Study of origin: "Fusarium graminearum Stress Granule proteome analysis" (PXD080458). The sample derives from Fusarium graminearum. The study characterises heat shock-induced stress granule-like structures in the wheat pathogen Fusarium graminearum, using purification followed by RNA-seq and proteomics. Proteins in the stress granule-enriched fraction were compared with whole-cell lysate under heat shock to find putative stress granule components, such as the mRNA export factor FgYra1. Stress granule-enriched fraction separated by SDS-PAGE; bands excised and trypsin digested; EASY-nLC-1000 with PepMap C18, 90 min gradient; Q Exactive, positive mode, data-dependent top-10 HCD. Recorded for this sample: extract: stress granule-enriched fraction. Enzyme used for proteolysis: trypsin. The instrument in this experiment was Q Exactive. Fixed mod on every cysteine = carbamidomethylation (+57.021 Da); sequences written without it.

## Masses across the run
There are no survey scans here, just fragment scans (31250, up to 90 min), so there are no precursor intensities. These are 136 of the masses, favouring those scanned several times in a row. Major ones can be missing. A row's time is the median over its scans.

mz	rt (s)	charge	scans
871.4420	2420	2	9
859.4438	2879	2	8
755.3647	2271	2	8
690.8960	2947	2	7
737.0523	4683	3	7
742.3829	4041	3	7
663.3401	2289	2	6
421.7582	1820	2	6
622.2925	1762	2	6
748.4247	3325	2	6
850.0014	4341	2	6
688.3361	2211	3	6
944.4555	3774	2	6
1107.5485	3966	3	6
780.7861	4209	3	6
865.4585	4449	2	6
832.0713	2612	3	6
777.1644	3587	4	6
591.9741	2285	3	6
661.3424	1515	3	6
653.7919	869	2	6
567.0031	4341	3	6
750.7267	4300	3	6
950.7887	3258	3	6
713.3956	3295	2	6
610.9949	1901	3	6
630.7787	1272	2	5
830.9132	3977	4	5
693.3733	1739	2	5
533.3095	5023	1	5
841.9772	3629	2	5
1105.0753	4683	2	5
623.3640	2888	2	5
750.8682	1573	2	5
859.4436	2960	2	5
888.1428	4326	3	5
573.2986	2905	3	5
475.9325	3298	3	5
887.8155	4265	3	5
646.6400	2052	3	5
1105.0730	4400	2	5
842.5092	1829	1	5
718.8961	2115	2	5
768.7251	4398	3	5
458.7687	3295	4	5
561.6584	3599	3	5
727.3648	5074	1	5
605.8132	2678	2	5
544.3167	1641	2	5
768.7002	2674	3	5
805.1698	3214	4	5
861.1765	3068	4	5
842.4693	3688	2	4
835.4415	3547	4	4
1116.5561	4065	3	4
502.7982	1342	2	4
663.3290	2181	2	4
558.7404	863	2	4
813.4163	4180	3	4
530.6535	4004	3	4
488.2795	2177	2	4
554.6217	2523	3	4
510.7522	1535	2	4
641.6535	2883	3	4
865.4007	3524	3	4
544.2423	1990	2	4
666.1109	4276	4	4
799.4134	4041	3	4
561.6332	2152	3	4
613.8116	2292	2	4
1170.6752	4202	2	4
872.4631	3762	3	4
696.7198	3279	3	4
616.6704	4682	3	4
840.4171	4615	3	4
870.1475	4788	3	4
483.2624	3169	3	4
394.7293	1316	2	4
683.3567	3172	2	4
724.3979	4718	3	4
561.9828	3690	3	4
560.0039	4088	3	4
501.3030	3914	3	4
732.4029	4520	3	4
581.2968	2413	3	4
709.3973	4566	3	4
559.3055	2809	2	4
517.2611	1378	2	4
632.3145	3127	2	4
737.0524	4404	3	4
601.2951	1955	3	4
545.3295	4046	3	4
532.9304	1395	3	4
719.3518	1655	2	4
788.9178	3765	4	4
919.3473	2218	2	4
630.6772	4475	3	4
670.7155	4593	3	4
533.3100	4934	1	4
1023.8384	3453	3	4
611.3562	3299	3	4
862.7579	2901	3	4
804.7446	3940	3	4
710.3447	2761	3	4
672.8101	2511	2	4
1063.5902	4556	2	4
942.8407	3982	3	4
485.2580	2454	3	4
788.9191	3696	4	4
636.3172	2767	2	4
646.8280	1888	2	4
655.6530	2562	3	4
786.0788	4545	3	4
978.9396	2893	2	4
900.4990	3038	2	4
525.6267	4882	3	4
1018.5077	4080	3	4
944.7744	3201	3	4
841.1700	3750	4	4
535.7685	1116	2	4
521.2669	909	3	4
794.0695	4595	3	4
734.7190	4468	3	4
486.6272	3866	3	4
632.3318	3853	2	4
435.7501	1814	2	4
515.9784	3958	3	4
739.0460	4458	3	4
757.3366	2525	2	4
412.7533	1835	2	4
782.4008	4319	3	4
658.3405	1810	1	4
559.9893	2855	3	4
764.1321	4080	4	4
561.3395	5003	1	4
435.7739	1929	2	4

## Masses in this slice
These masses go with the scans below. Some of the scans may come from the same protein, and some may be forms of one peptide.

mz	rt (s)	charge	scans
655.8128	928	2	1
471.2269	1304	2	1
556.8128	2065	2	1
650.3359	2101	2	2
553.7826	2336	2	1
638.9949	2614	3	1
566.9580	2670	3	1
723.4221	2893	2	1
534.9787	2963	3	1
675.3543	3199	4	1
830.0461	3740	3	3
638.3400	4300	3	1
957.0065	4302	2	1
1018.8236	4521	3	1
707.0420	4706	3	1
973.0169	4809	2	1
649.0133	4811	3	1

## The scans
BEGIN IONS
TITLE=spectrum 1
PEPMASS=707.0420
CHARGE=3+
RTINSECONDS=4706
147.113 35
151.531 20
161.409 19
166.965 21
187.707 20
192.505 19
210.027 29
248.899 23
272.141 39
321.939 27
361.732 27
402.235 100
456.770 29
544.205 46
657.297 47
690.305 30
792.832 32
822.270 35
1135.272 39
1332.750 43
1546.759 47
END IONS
Annotation: none made
Putative peptide: unidentified

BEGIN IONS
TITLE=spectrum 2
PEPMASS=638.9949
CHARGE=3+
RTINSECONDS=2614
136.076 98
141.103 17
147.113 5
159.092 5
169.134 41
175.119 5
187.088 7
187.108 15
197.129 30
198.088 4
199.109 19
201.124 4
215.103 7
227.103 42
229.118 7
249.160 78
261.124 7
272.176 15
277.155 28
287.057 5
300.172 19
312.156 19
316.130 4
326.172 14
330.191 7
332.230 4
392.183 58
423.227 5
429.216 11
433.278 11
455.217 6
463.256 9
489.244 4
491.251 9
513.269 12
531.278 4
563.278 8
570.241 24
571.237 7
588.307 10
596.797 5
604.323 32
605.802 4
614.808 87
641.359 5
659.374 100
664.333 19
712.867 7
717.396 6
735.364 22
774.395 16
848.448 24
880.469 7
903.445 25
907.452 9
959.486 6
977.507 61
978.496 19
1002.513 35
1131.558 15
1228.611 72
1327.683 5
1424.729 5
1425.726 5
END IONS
Annotation: 147.113 -> y1, 332.230 -> y3, 433.278 -> y4, 659.374 -> y6, 330.191 -> y6++, 774.395 -> y7, 903.445 -> y8, 1002.513 -> y9, 1131.558 -> y10, 1228.611 -> y11, 614.808 -> y11++, 1327.683 -> y12, 1424.729 -> y13, 712.867 -> y13++, 277.155 -> b2, 392.183 -> b3, 491.251 -> b4, 588.307 -> b5, 641.359 -> y6-H2O, 605.802 -> y11-H2O++, 249.160 -> a2, 463.256 -> a4, 169.134 -> internal-VP-CO, 187.108 -> internal-DV-CO, 197.129 -> internal-VP, 199.109 -> internal-PE-CO, 201.124 -> internal-LD-CO, 215.103 -> internal-DV, 227.103 -> internal-PE, 229.118 -> internal-LD, 312.156 -> internal-DVP, 326.172 -> internal-VPE, 423.227 -> internal-PVPE, 455.217 -> internal-PEVE, 513.269 -> internal-PETGK, 570.241 -> internal-PEVED, 136.076 -> imm Y, 1425.726 -> y13 isotope
Putative peptide: YLDVPVPEVEDPETGKK
Confidence: firm

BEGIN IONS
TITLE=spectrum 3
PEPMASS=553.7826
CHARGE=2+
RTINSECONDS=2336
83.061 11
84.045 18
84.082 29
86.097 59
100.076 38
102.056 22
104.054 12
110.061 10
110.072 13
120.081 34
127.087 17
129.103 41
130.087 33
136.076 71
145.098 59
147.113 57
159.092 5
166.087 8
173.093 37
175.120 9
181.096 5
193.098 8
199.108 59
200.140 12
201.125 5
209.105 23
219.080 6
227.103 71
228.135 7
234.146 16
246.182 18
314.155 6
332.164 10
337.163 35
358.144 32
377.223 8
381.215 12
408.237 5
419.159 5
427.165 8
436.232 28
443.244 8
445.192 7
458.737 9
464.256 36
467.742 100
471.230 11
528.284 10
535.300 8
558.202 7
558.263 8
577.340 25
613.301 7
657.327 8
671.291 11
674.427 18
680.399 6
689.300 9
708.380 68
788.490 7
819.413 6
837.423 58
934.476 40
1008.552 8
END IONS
Annotation: 147.113 -> y1, 246.182 -> y2, 377.223 -> y3, 464.256 -> y4, 577.340 -> y5, 708.380 -> y6, 837.423 -> y7, 934.476 -> y8, 467.742 -> y8++, 173.093 -> b2, 129.103 -> y1-H2O, 130.087 -> y1-NH3, 819.413 -> y7-H2O, 458.737 -> y8-H2O++, 145.098 -> a2, 181.096 -> internal-TP-H2O, 199.108 -> internal-TP, 201.125 -> internal-IS, 219.080 -> internal-SM, 227.103 -> internal-PE, 314.155 -> internal-MIS-H2O, 332.164 -> internal-MIS, 358.144 -> internal-PEM, 471.230 -> internal-PEMI, 558.263 -> internal-PEMIS, 689.300 -> internal-PEMISM, 84.045 -> imm E-H2O, 84.082 -> imm K-NH3, 86.097 -> imm L/I, 102.056 -> imm E, 104.054 -> imm M
Putative peptide: ATPEMISMVK
Confidence: firm

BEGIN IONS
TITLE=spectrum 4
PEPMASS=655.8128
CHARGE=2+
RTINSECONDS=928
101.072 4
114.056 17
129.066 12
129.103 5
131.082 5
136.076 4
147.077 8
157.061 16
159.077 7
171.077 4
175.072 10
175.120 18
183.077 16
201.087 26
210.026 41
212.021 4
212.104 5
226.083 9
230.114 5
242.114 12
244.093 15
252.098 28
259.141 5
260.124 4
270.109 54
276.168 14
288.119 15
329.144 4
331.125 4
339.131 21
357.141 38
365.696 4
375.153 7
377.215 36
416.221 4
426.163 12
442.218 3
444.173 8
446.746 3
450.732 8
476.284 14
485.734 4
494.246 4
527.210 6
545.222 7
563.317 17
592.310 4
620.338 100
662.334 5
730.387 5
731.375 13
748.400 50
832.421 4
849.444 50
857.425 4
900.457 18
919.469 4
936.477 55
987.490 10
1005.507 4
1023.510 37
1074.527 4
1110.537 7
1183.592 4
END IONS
Annotation: 175.120 -> y1, 276.168 -> y2, 377.215 -> y3, 476.284 -> y4, 563.317 -> y5, 620.338 -> y6, 748.400 -> y7, 849.444 -> y8, 936.477 -> y9, 1023.510 -> y10, 1110.537 -> y11, 114.056 -> b1, 201.087 -> b2, 288.119 -> b3, 375.153 -> b4, 259.141 -> y2-NH3, 730.387 -> y7-H2O, 731.375 -> y7-NH3, 365.696 -> y7-H2O++, 832.421 -> y8-NH3, 416.221 -> y8-H2O++, 1005.507 -> y10-H2O, 183.077 -> b2-H2O, 270.109 -> b3-H2O, 357.141 -> b4-H2O, 444.173 -> b5-H2O, 545.222 -> b6-H2O, 260.124 -> a3, 147.077 -> internal-SS-CO, 157.061 -> internal-SS-H2O, 175.072 -> internal-SS, 212.104 -> internal-TQ-H2O, 230.114 -> internal-TQ, 101.072 -> imm Q
Putative peptide: (ac)-ASSSSTQGSVTTR
Confidence: firm

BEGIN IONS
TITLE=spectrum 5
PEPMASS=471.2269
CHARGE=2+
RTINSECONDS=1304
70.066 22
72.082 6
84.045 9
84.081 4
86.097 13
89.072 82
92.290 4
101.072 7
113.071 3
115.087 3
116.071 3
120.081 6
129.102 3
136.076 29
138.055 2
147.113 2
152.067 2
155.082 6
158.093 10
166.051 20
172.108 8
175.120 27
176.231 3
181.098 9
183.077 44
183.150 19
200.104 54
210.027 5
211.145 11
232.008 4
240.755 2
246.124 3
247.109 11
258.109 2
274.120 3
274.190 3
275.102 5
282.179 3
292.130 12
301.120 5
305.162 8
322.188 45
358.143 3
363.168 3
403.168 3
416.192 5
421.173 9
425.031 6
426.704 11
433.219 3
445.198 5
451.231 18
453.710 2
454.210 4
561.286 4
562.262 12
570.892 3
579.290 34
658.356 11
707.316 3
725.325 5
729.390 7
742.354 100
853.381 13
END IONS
Annotation: 175.120 -> y1, 322.188 -> y2, 451.231 -> y3, 579.290 -> y4, 742.354 -> y5, 200.104 -> b2, 363.168 -> b3, 158.093 -> y1-NH3, 305.162 -> y2-NH3, 433.219 -> y3-H2O, 562.262 -> y4-NH3, 725.325 -> y5-NH3, 853.381 -> y6-NH3, 426.704 -> y6-H2O++, 183.077 -> b2-NH3, 172.108 -> a2, 258.109 -> internal-QE, 292.130 -> internal-QY, 421.173 -> internal-YQE, 84.045 -> imm E-H2O, 101.072 -> imm Q, 120.081 -> imm F, 136.076 -> imm Y
Putative peptide: AQYQEFR
Confidence: firm

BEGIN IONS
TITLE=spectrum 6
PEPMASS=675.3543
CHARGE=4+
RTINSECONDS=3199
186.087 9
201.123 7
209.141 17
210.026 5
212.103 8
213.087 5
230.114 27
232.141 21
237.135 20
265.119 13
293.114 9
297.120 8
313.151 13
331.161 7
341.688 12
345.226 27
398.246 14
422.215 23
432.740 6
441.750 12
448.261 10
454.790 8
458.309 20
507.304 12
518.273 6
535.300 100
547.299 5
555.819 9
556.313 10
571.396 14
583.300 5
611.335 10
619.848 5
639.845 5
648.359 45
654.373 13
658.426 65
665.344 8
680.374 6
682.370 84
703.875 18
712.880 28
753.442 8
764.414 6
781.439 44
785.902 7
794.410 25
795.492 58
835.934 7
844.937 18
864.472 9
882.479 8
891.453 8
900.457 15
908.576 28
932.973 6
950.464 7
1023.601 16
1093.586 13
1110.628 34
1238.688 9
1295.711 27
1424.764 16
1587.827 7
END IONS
Annotation: 232.141 -> y2, 345.226 -> y3, 458.309 -> y4, 571.396 -> y5, 658.426 -> y6, 795.492 -> y7, 398.246 -> y7++, 908.576 -> y8, 454.790 -> y8++, 1023.601 -> y9, 1110.628 -> y10, 555.819 -> y10++, 1238.688 -> y11, 619.848 -> y11++, 1295.711 -> y12, 648.359 -> y12++, 1424.764 -> y13, 712.880 -> y13++, 1587.827 -> y14, 794.410 -> y14++, 844.937 -> y15++, 237.135 -> b2, 422.215 -> b4, 535.300 -> b5, 682.370 -> b6, 341.688 -> b6++, 781.439 -> b7, 882.479 -> b8, 441.750 -> b8++, 611.335 -> y11-NH3++, 639.845 -> y12-NH3++, 703.875 -> y13-H2O++, 785.902 -> y14-NH3++, 835.934 -> y15-H2O++, 900.457 -> y16-NH3++, 518.273 -> b5-NH3, 665.344 -> b6-NH3, 764.414 -> b7-NH3, 864.472 -> b8-H2O, 432.740 -> b8-H2O++, 1093.586 -> b10-H2O, 547.299 -> b10-H2O++, 209.141 -> a2, 507.304 -> a5, 654.373 -> a6, 753.442 -> a7, 186.087 -> internal-AN, 201.123 -> internal-VT, 212.103 -> internal-TQ-H2O, 230.114 -> internal-TQ, 265.119 -> internal-TY, 293.114 -> internal-YE, 313.151 -> internal-TQT-H2O, 331.161 -> internal-TQT
Putative peptide: HVANLFVTQTYEGQSDIHSLILGR
Confidence: firm

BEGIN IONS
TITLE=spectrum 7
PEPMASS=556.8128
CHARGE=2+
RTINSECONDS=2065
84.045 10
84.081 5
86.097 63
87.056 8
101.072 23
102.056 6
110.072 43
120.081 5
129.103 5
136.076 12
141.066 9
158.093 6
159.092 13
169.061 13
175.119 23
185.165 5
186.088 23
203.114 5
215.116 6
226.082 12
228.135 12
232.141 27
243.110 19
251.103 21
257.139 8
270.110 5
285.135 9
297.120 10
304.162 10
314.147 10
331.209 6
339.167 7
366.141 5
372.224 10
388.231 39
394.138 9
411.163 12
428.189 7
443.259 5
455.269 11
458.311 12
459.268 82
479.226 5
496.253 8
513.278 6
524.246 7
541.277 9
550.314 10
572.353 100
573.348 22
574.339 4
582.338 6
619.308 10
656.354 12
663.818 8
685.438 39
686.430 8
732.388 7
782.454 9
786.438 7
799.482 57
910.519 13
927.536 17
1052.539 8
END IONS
Annotation: 175.119 -> y1, 232.141 -> y2, 331.209 -> y3, 388.231 -> y4, 459.268 -> y5, 572.353 -> y6, 685.438 -> y7, 799.482 -> y8, 927.536 -> y9, 186.088 -> b2, 314.147 -> b3, 428.189 -> b4, 541.277 -> b5, 215.116 -> y2-NH3, 782.454 -> y8-NH3, 910.519 -> y9-NH3, 169.061 -> b2-NH3, 297.120 -> b3-NH3, 411.163 -> b4-NH3, 524.246 -> b5-NH3, 158.093 -> a2, 513.278 -> a5, 228.135 -> internal-NL, 243.110 -> internal-NQ, 84.045 -> imm Q-NH3, 86.097 -> imm L/I, 87.056 -> imm N, 101.072 -> imm Q
Putative peptide: ANQNLLAGVGR
Confidence: firm

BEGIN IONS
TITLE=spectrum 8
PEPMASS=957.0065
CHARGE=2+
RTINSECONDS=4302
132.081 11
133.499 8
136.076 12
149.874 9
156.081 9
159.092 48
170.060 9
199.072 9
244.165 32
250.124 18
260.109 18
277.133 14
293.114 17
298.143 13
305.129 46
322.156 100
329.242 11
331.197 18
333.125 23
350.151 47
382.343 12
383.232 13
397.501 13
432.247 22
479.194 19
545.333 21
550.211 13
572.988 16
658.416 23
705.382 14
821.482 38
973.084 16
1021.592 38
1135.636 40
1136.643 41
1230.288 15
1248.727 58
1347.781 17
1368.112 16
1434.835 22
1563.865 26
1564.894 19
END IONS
Annotation: 244.165 -> y2, 331.197 -> y3, 432.247 -> y4, 545.333 -> y5, 658.416 -> y6, 821.482 -> y7, 1021.592 -> y9, 1135.636 -> y10, 1248.727 -> y11, 1347.781 -> y12, 1434.835 -> y13, 1563.865 -> y14, 350.151 -> b2, 479.194 -> b3, 322.156 -> a2, 293.114 -> internal-YE, 136.076 -> imm Y, 159.092 -> imm W, 1136.643 -> y10 isotope
Putative peptide: WYESVLNSIYLLTSPK
Confidence: firm

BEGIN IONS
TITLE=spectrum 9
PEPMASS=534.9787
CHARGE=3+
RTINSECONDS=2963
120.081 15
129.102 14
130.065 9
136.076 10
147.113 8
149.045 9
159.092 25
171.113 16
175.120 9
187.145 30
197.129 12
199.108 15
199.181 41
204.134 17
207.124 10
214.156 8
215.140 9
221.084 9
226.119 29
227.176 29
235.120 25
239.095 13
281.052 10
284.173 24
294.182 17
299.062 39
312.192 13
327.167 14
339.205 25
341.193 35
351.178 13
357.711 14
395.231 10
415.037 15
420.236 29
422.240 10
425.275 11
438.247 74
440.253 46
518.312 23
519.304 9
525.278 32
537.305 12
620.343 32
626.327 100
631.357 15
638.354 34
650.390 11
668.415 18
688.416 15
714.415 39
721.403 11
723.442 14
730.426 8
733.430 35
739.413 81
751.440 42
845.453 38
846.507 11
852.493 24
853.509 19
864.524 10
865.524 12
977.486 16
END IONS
Annotation: 147.113 -> y1, 204.134 -> y2, 341.193 -> y3, 438.247 -> y4, 525.278 -> y5, 626.327 -> y6, 739.413 -> y7, 852.493 -> y8, 199.108 -> b2, 327.167 -> b3, 440.253 -> b4, 537.305 -> b5, 638.354 -> b6, 751.440 -> b7, 864.524 -> b8, 129.102 -> y1-H2O, 420.236 -> y4-H2O, 721.403 -> y7-H2O, 422.240 -> b4-H2O, 620.343 -> b6-H2O, 733.430 -> b7-H2O, 846.507 -> b8-H2O, 171.113 -> a2, 723.442 -> a7, 187.145 -> internal-TL-CO, 197.129 -> internal-TL-H2O, 199.181 -> internal-LL-CO, 207.124 -> internal-PH-CO, 215.140 -> internal-TL, 226.119 -> internal-PQ, 227.176 -> internal-LL, 235.120 -> internal-PH, 294.182 -> internal-LPT-H2O, 312.192 -> internal-LPT, 339.205 -> internal-PQL, 425.275 -> internal-LPTL, 650.390 -> internal-PQLPTL
Putative peptide: TPQLPTLLLTSPHGK
Confidence: firm

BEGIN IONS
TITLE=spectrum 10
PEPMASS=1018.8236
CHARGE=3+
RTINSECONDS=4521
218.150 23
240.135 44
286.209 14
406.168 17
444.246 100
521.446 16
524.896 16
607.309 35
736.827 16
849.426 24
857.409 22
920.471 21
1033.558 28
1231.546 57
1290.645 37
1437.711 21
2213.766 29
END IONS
Annotation: 218.150 -> y2, 444.246 -> y4, 607.309 -> y5, 849.426 -> y7, 920.471 -> y8, 1033.558 -> y9, 1290.645 -> y12, 1437.711 -> y13, 857.409 -> b8, 1231.546 -> b11, 240.135 -> internal-PAA
Putative peptide: LLGDCQAVCDVPAAFFGAELAELYPEAK
Confidence: good

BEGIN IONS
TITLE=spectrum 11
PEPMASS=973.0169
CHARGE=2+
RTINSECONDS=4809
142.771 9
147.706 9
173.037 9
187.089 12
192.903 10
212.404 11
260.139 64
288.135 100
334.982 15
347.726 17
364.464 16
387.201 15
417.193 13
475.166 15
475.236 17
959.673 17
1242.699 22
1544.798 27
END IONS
Annotation: 1242.699 -> y11, 1544.798 -> y14, 288.135 -> b2, 387.201 -> y3-NH3, 260.139 -> a2, 417.193 -> internal-MVW
Putative peptide: TWITNSPIADVLMVWAK
Confidence: tentative

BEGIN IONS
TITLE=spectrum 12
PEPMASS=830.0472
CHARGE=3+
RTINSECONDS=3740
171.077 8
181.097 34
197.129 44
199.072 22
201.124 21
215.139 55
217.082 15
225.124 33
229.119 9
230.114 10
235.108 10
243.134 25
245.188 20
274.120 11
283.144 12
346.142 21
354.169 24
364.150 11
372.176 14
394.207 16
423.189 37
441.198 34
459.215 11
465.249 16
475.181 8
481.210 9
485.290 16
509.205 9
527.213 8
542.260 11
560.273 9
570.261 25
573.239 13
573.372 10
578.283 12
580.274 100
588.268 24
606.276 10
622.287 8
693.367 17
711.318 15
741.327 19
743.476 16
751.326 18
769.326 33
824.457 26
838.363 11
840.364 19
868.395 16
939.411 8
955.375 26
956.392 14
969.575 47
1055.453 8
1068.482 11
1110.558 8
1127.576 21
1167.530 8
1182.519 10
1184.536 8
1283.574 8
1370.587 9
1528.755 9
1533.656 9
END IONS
Annotation: none made
Putative peptide: no confident match

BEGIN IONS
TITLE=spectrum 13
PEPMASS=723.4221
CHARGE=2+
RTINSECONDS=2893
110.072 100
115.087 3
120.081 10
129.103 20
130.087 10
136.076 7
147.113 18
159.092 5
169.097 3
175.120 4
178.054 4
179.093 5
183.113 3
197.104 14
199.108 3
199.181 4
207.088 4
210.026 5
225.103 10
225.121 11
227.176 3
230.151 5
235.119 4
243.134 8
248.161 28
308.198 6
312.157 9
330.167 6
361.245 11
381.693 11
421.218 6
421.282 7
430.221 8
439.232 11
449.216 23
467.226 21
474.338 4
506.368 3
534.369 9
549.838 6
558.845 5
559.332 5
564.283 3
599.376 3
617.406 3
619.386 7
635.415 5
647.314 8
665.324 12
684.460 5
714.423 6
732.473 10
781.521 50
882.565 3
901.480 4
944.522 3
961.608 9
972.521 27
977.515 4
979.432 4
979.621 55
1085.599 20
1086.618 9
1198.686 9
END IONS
Annotation: 147.113 -> y1, 248.161 -> y2, 361.245 -> y3, 684.460 -> y6, 781.521 -> y7, 882.565 -> y8, 979.621 -> y9, 558.845 -> y10++, 243.134 -> b2, 330.167 -> b3, 467.226 -> b4, 564.283 -> b5, 665.324 -> b6, 381.693 -> b7++, 430.221 -> b8++, 972.521 -> b9, 1085.599 -> b10, 1198.686 -> b11, 129.103 -> y1-H2O, 130.087 -> y1-NH3, 230.151 -> y2-H2O, 961.608 -> y9-H2O, 549.838 -> y10-H2O++, 225.121 -> b2-H2O, 312.157 -> b3-H2O, 449.216 -> b4-H2O, 647.314 -> b6-H2O, 421.218 -> b8-H2O++, 439.232 -> a4, 944.522 -> a9, 714.423 -> p-H2O++, 199.108 -> internal-PT, 199.181 -> internal-LL-CO, 227.176 -> internal-LL, 235.119 -> internal-HP, 308.198 -> internal-PPL, 421.282 -> internal-PPLL, 534.369 -> internal-PPLLL, 619.386 -> internal-PTPPLL, 635.415 -> internal-PPLLLT, 110.072 -> imm H
Putative peptide: (ac)-SISHPTPPLLLTK
Confidence: firm

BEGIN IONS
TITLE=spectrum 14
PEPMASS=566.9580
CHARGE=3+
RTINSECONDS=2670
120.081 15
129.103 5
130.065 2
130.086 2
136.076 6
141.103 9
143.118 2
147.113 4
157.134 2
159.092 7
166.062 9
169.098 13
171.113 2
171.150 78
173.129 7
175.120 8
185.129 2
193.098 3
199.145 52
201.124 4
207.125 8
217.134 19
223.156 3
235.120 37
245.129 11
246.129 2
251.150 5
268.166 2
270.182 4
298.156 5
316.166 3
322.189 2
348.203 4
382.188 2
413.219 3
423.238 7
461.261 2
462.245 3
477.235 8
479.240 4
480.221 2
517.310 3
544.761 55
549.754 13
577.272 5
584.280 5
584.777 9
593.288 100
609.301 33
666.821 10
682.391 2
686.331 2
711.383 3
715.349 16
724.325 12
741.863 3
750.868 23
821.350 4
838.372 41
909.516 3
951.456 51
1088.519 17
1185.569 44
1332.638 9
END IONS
Annotation: 175.120 -> y1, 322.189 -> y2, 423.238 -> y3, 609.301 -> y5, 724.325 -> y6, 838.372 -> y7, 951.456 -> y8, 1088.519 -> y9, 544.761 -> y9++, 1185.569 -> y10, 593.288 -> y10++, 1332.638 -> y11, 666.821 -> y11++, 715.349 -> y12++, 477.235 -> y12+++, 750.868 -> y13++, 199.145 -> b2, 270.182 -> b3, 821.350 -> y7-NH3, 584.280 -> y10-H2O++, 584.777 -> y10-NH3++, 741.863 -> y13-H2O++, 171.150 -> a2, 141.103 -> internal-AP-CO, 143.118 -> internal-VA-CO, 169.098 -> internal-AP, 171.113 -> internal-VA, 207.125 -> internal-PH-CO, 217.134 -> internal-PF-CO, 223.156 -> internal-HL-CO, 235.120 -> internal-PH, 245.129 -> internal-PF, 251.150 -> internal-HL, 268.166 -> internal-VAP, 316.166 -> internal-APF, 348.203 -> internal-PHL, 382.188 -> internal-FPH, 413.219 -> internal-APFP, 462.245 -> internal-PHLN, 479.240 -> internal-PFPH, 480.221 -> internal-HLND, 577.272 -> internal-PHLND, 120.081 -> imm F
Putative peptide: VVAPFPHLNDGETFR
Confidence: firm

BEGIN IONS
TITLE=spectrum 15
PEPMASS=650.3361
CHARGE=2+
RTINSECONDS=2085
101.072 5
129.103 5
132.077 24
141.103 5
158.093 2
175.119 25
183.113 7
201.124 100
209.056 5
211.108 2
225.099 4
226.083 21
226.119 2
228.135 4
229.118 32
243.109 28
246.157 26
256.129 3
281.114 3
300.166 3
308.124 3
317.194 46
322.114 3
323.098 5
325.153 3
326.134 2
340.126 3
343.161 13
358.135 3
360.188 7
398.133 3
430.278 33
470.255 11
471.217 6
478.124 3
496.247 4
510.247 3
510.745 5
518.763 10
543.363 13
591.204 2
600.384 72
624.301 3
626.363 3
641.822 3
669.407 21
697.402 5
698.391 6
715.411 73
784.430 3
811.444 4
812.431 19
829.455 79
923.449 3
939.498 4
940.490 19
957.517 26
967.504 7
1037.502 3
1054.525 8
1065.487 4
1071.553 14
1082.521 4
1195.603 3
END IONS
Annotation: none made
Putative peptide: unidentified

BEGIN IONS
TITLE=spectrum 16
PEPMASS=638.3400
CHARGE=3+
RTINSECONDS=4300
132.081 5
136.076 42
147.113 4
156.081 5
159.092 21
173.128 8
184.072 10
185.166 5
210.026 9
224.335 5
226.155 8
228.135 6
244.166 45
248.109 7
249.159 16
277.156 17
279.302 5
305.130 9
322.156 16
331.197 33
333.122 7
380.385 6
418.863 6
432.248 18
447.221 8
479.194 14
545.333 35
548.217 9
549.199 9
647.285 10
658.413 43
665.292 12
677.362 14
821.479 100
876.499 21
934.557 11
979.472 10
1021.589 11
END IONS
Same neutral mass as scan 8, in a different charge state and at about the same time. Recurring here: that scan's b3, y2, y3, y4, y5, y6, y7 and y9.
Annotation: 147.113 -> y1, 244.166 -> y2, 331.197 -> y3, 432.248 -> y4, 545.333 -> y5, 658.413 -> y6, 821.479 -> y7, 934.557 -> y8, 1021.589 -> y9, 479.194 -> b3, 665.292 -> b5, 979.472 -> b8, 226.155 -> y2-H2O, 548.217 -> b4-H2O, 647.285 -> b5-H2O, 322.156 -> a2, 228.135 -> internal-LN, 249.159 -> internal-IY-CO, 277.156 -> internal-IY, 136.076 -> imm Y, 159.092 -> imm W
Putative peptide: WYESVLNSIYLLTSPK
Confidence: firm

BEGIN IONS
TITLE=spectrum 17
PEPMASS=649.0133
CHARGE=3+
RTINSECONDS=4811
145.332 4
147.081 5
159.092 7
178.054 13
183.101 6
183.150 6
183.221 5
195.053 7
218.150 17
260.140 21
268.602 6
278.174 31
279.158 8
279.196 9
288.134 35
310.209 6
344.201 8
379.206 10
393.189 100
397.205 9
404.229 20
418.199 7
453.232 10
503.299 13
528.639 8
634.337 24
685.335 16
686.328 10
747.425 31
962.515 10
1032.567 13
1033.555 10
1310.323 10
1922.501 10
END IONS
Annotation: 218.150 -> y2, 404.229 -> y3, 503.299 -> y4, 634.337 -> y5, 747.425 -> y6, 1032.567 -> y9, 288.134 -> b2, 685.335 -> b6-H2O, 686.328 -> b6-NH3, 260.140 -> a2, 344.201 -> internal-VLM, 159.092 -> imm W
Putative peptide: TWITNSPIADVLMVWAK
Confidence: good

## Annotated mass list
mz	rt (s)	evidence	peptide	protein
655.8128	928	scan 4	(ac)-ASSSSTQGSVTTR	NAD dependent epimerase/dehydratase (A0A2H3HL13)
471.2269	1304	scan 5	AQYQEFR	NAD dependent epimerase/dehydratase (A0A2H3HL13)
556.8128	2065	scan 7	ANQNLLAGVGR	NAD dependent epimerase/dehydratase (A0A2H3HL13)
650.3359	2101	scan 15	unknown	-
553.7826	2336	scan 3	ATPEMISMVK	glutaryl-CoA dehydrogenase (ETF) (A0A4E9E2H4)
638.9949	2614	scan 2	YLDVPVPEVEDPETGKK	NAD dependent epimerase/dehydratase (A0A2H3HL13)
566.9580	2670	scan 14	VVAPFPHLNDGETFR	NAD dependent epimerase/dehydratase (A0A2H3HL13)
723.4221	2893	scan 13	(ac)-SISHPTPPLLLTK	Protein kinase domain-containing protein (A0A9N8WUF5)
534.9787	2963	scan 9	TPQLPTLLLTSPHGK	Protein kinase domain-containing protein (A0A9N8WUF5)
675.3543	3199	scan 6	HVANLFVTQTYEGQSDIHSLILGR	glutaryl-CoA dehydrogenase (ETF) (A0A4E9E2H4)
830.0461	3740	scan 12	unknown	-
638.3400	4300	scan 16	WYESVLNSIYLLTSPK	NAD dependent epimerase/dehydratase (A0A2H3HL13)
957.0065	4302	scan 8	WYESVLNSIYLLTSPK	NAD dependent epimerase/dehydratase (A0A2H3HL13)
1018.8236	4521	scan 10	LLGDCQAVCDVPAAFFGAELAELYPEAK	NAD dependent epimerase/dehydratase (A0A2H3HL13)
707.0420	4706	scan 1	unknown	-
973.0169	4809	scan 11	TWITNSPIADVLMVWAK (uncertain)	glutaryl-CoA dehydrogenase (ETF) (A0A4E9E2H4), if the peptide is right
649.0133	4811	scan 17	TWITNSPIADVLMVWAK	glutaryl-CoA dehydrogenase (ETF) (A0A4E9E2H4)

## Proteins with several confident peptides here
- Scans 2, 4, 5, 7, 8, 10, 14 and 16: 7 peptides of NAD dependent epimerase/dehydratase (FUG_LOCUS89306, A0A2H3HL13, Gibberella zeae). These scans cover residues 2-14, 88-115, 126-141, 191-197, 220-251 and 265-275 of its 298 residues.
- Scans 3, 6 and 17: 3 peptides of glutaryl-CoA dehydrogenase (ETF) (FUG_LOCUS296781, A0A4E9E2H4, Gibberella zeae). These scans cover residues 428-444, 584-593 and 625-648 of its 657 residues. Scan 11 may belong here too.
- Scans 9 and 13: 2 peptides of Protein kinase domain-containing protein (MDCFG202_LOCUS369245, A0A9N8WUF5, Gibberella zeae). These scans cover residues 480-492 and 503-517 of its 715 residues.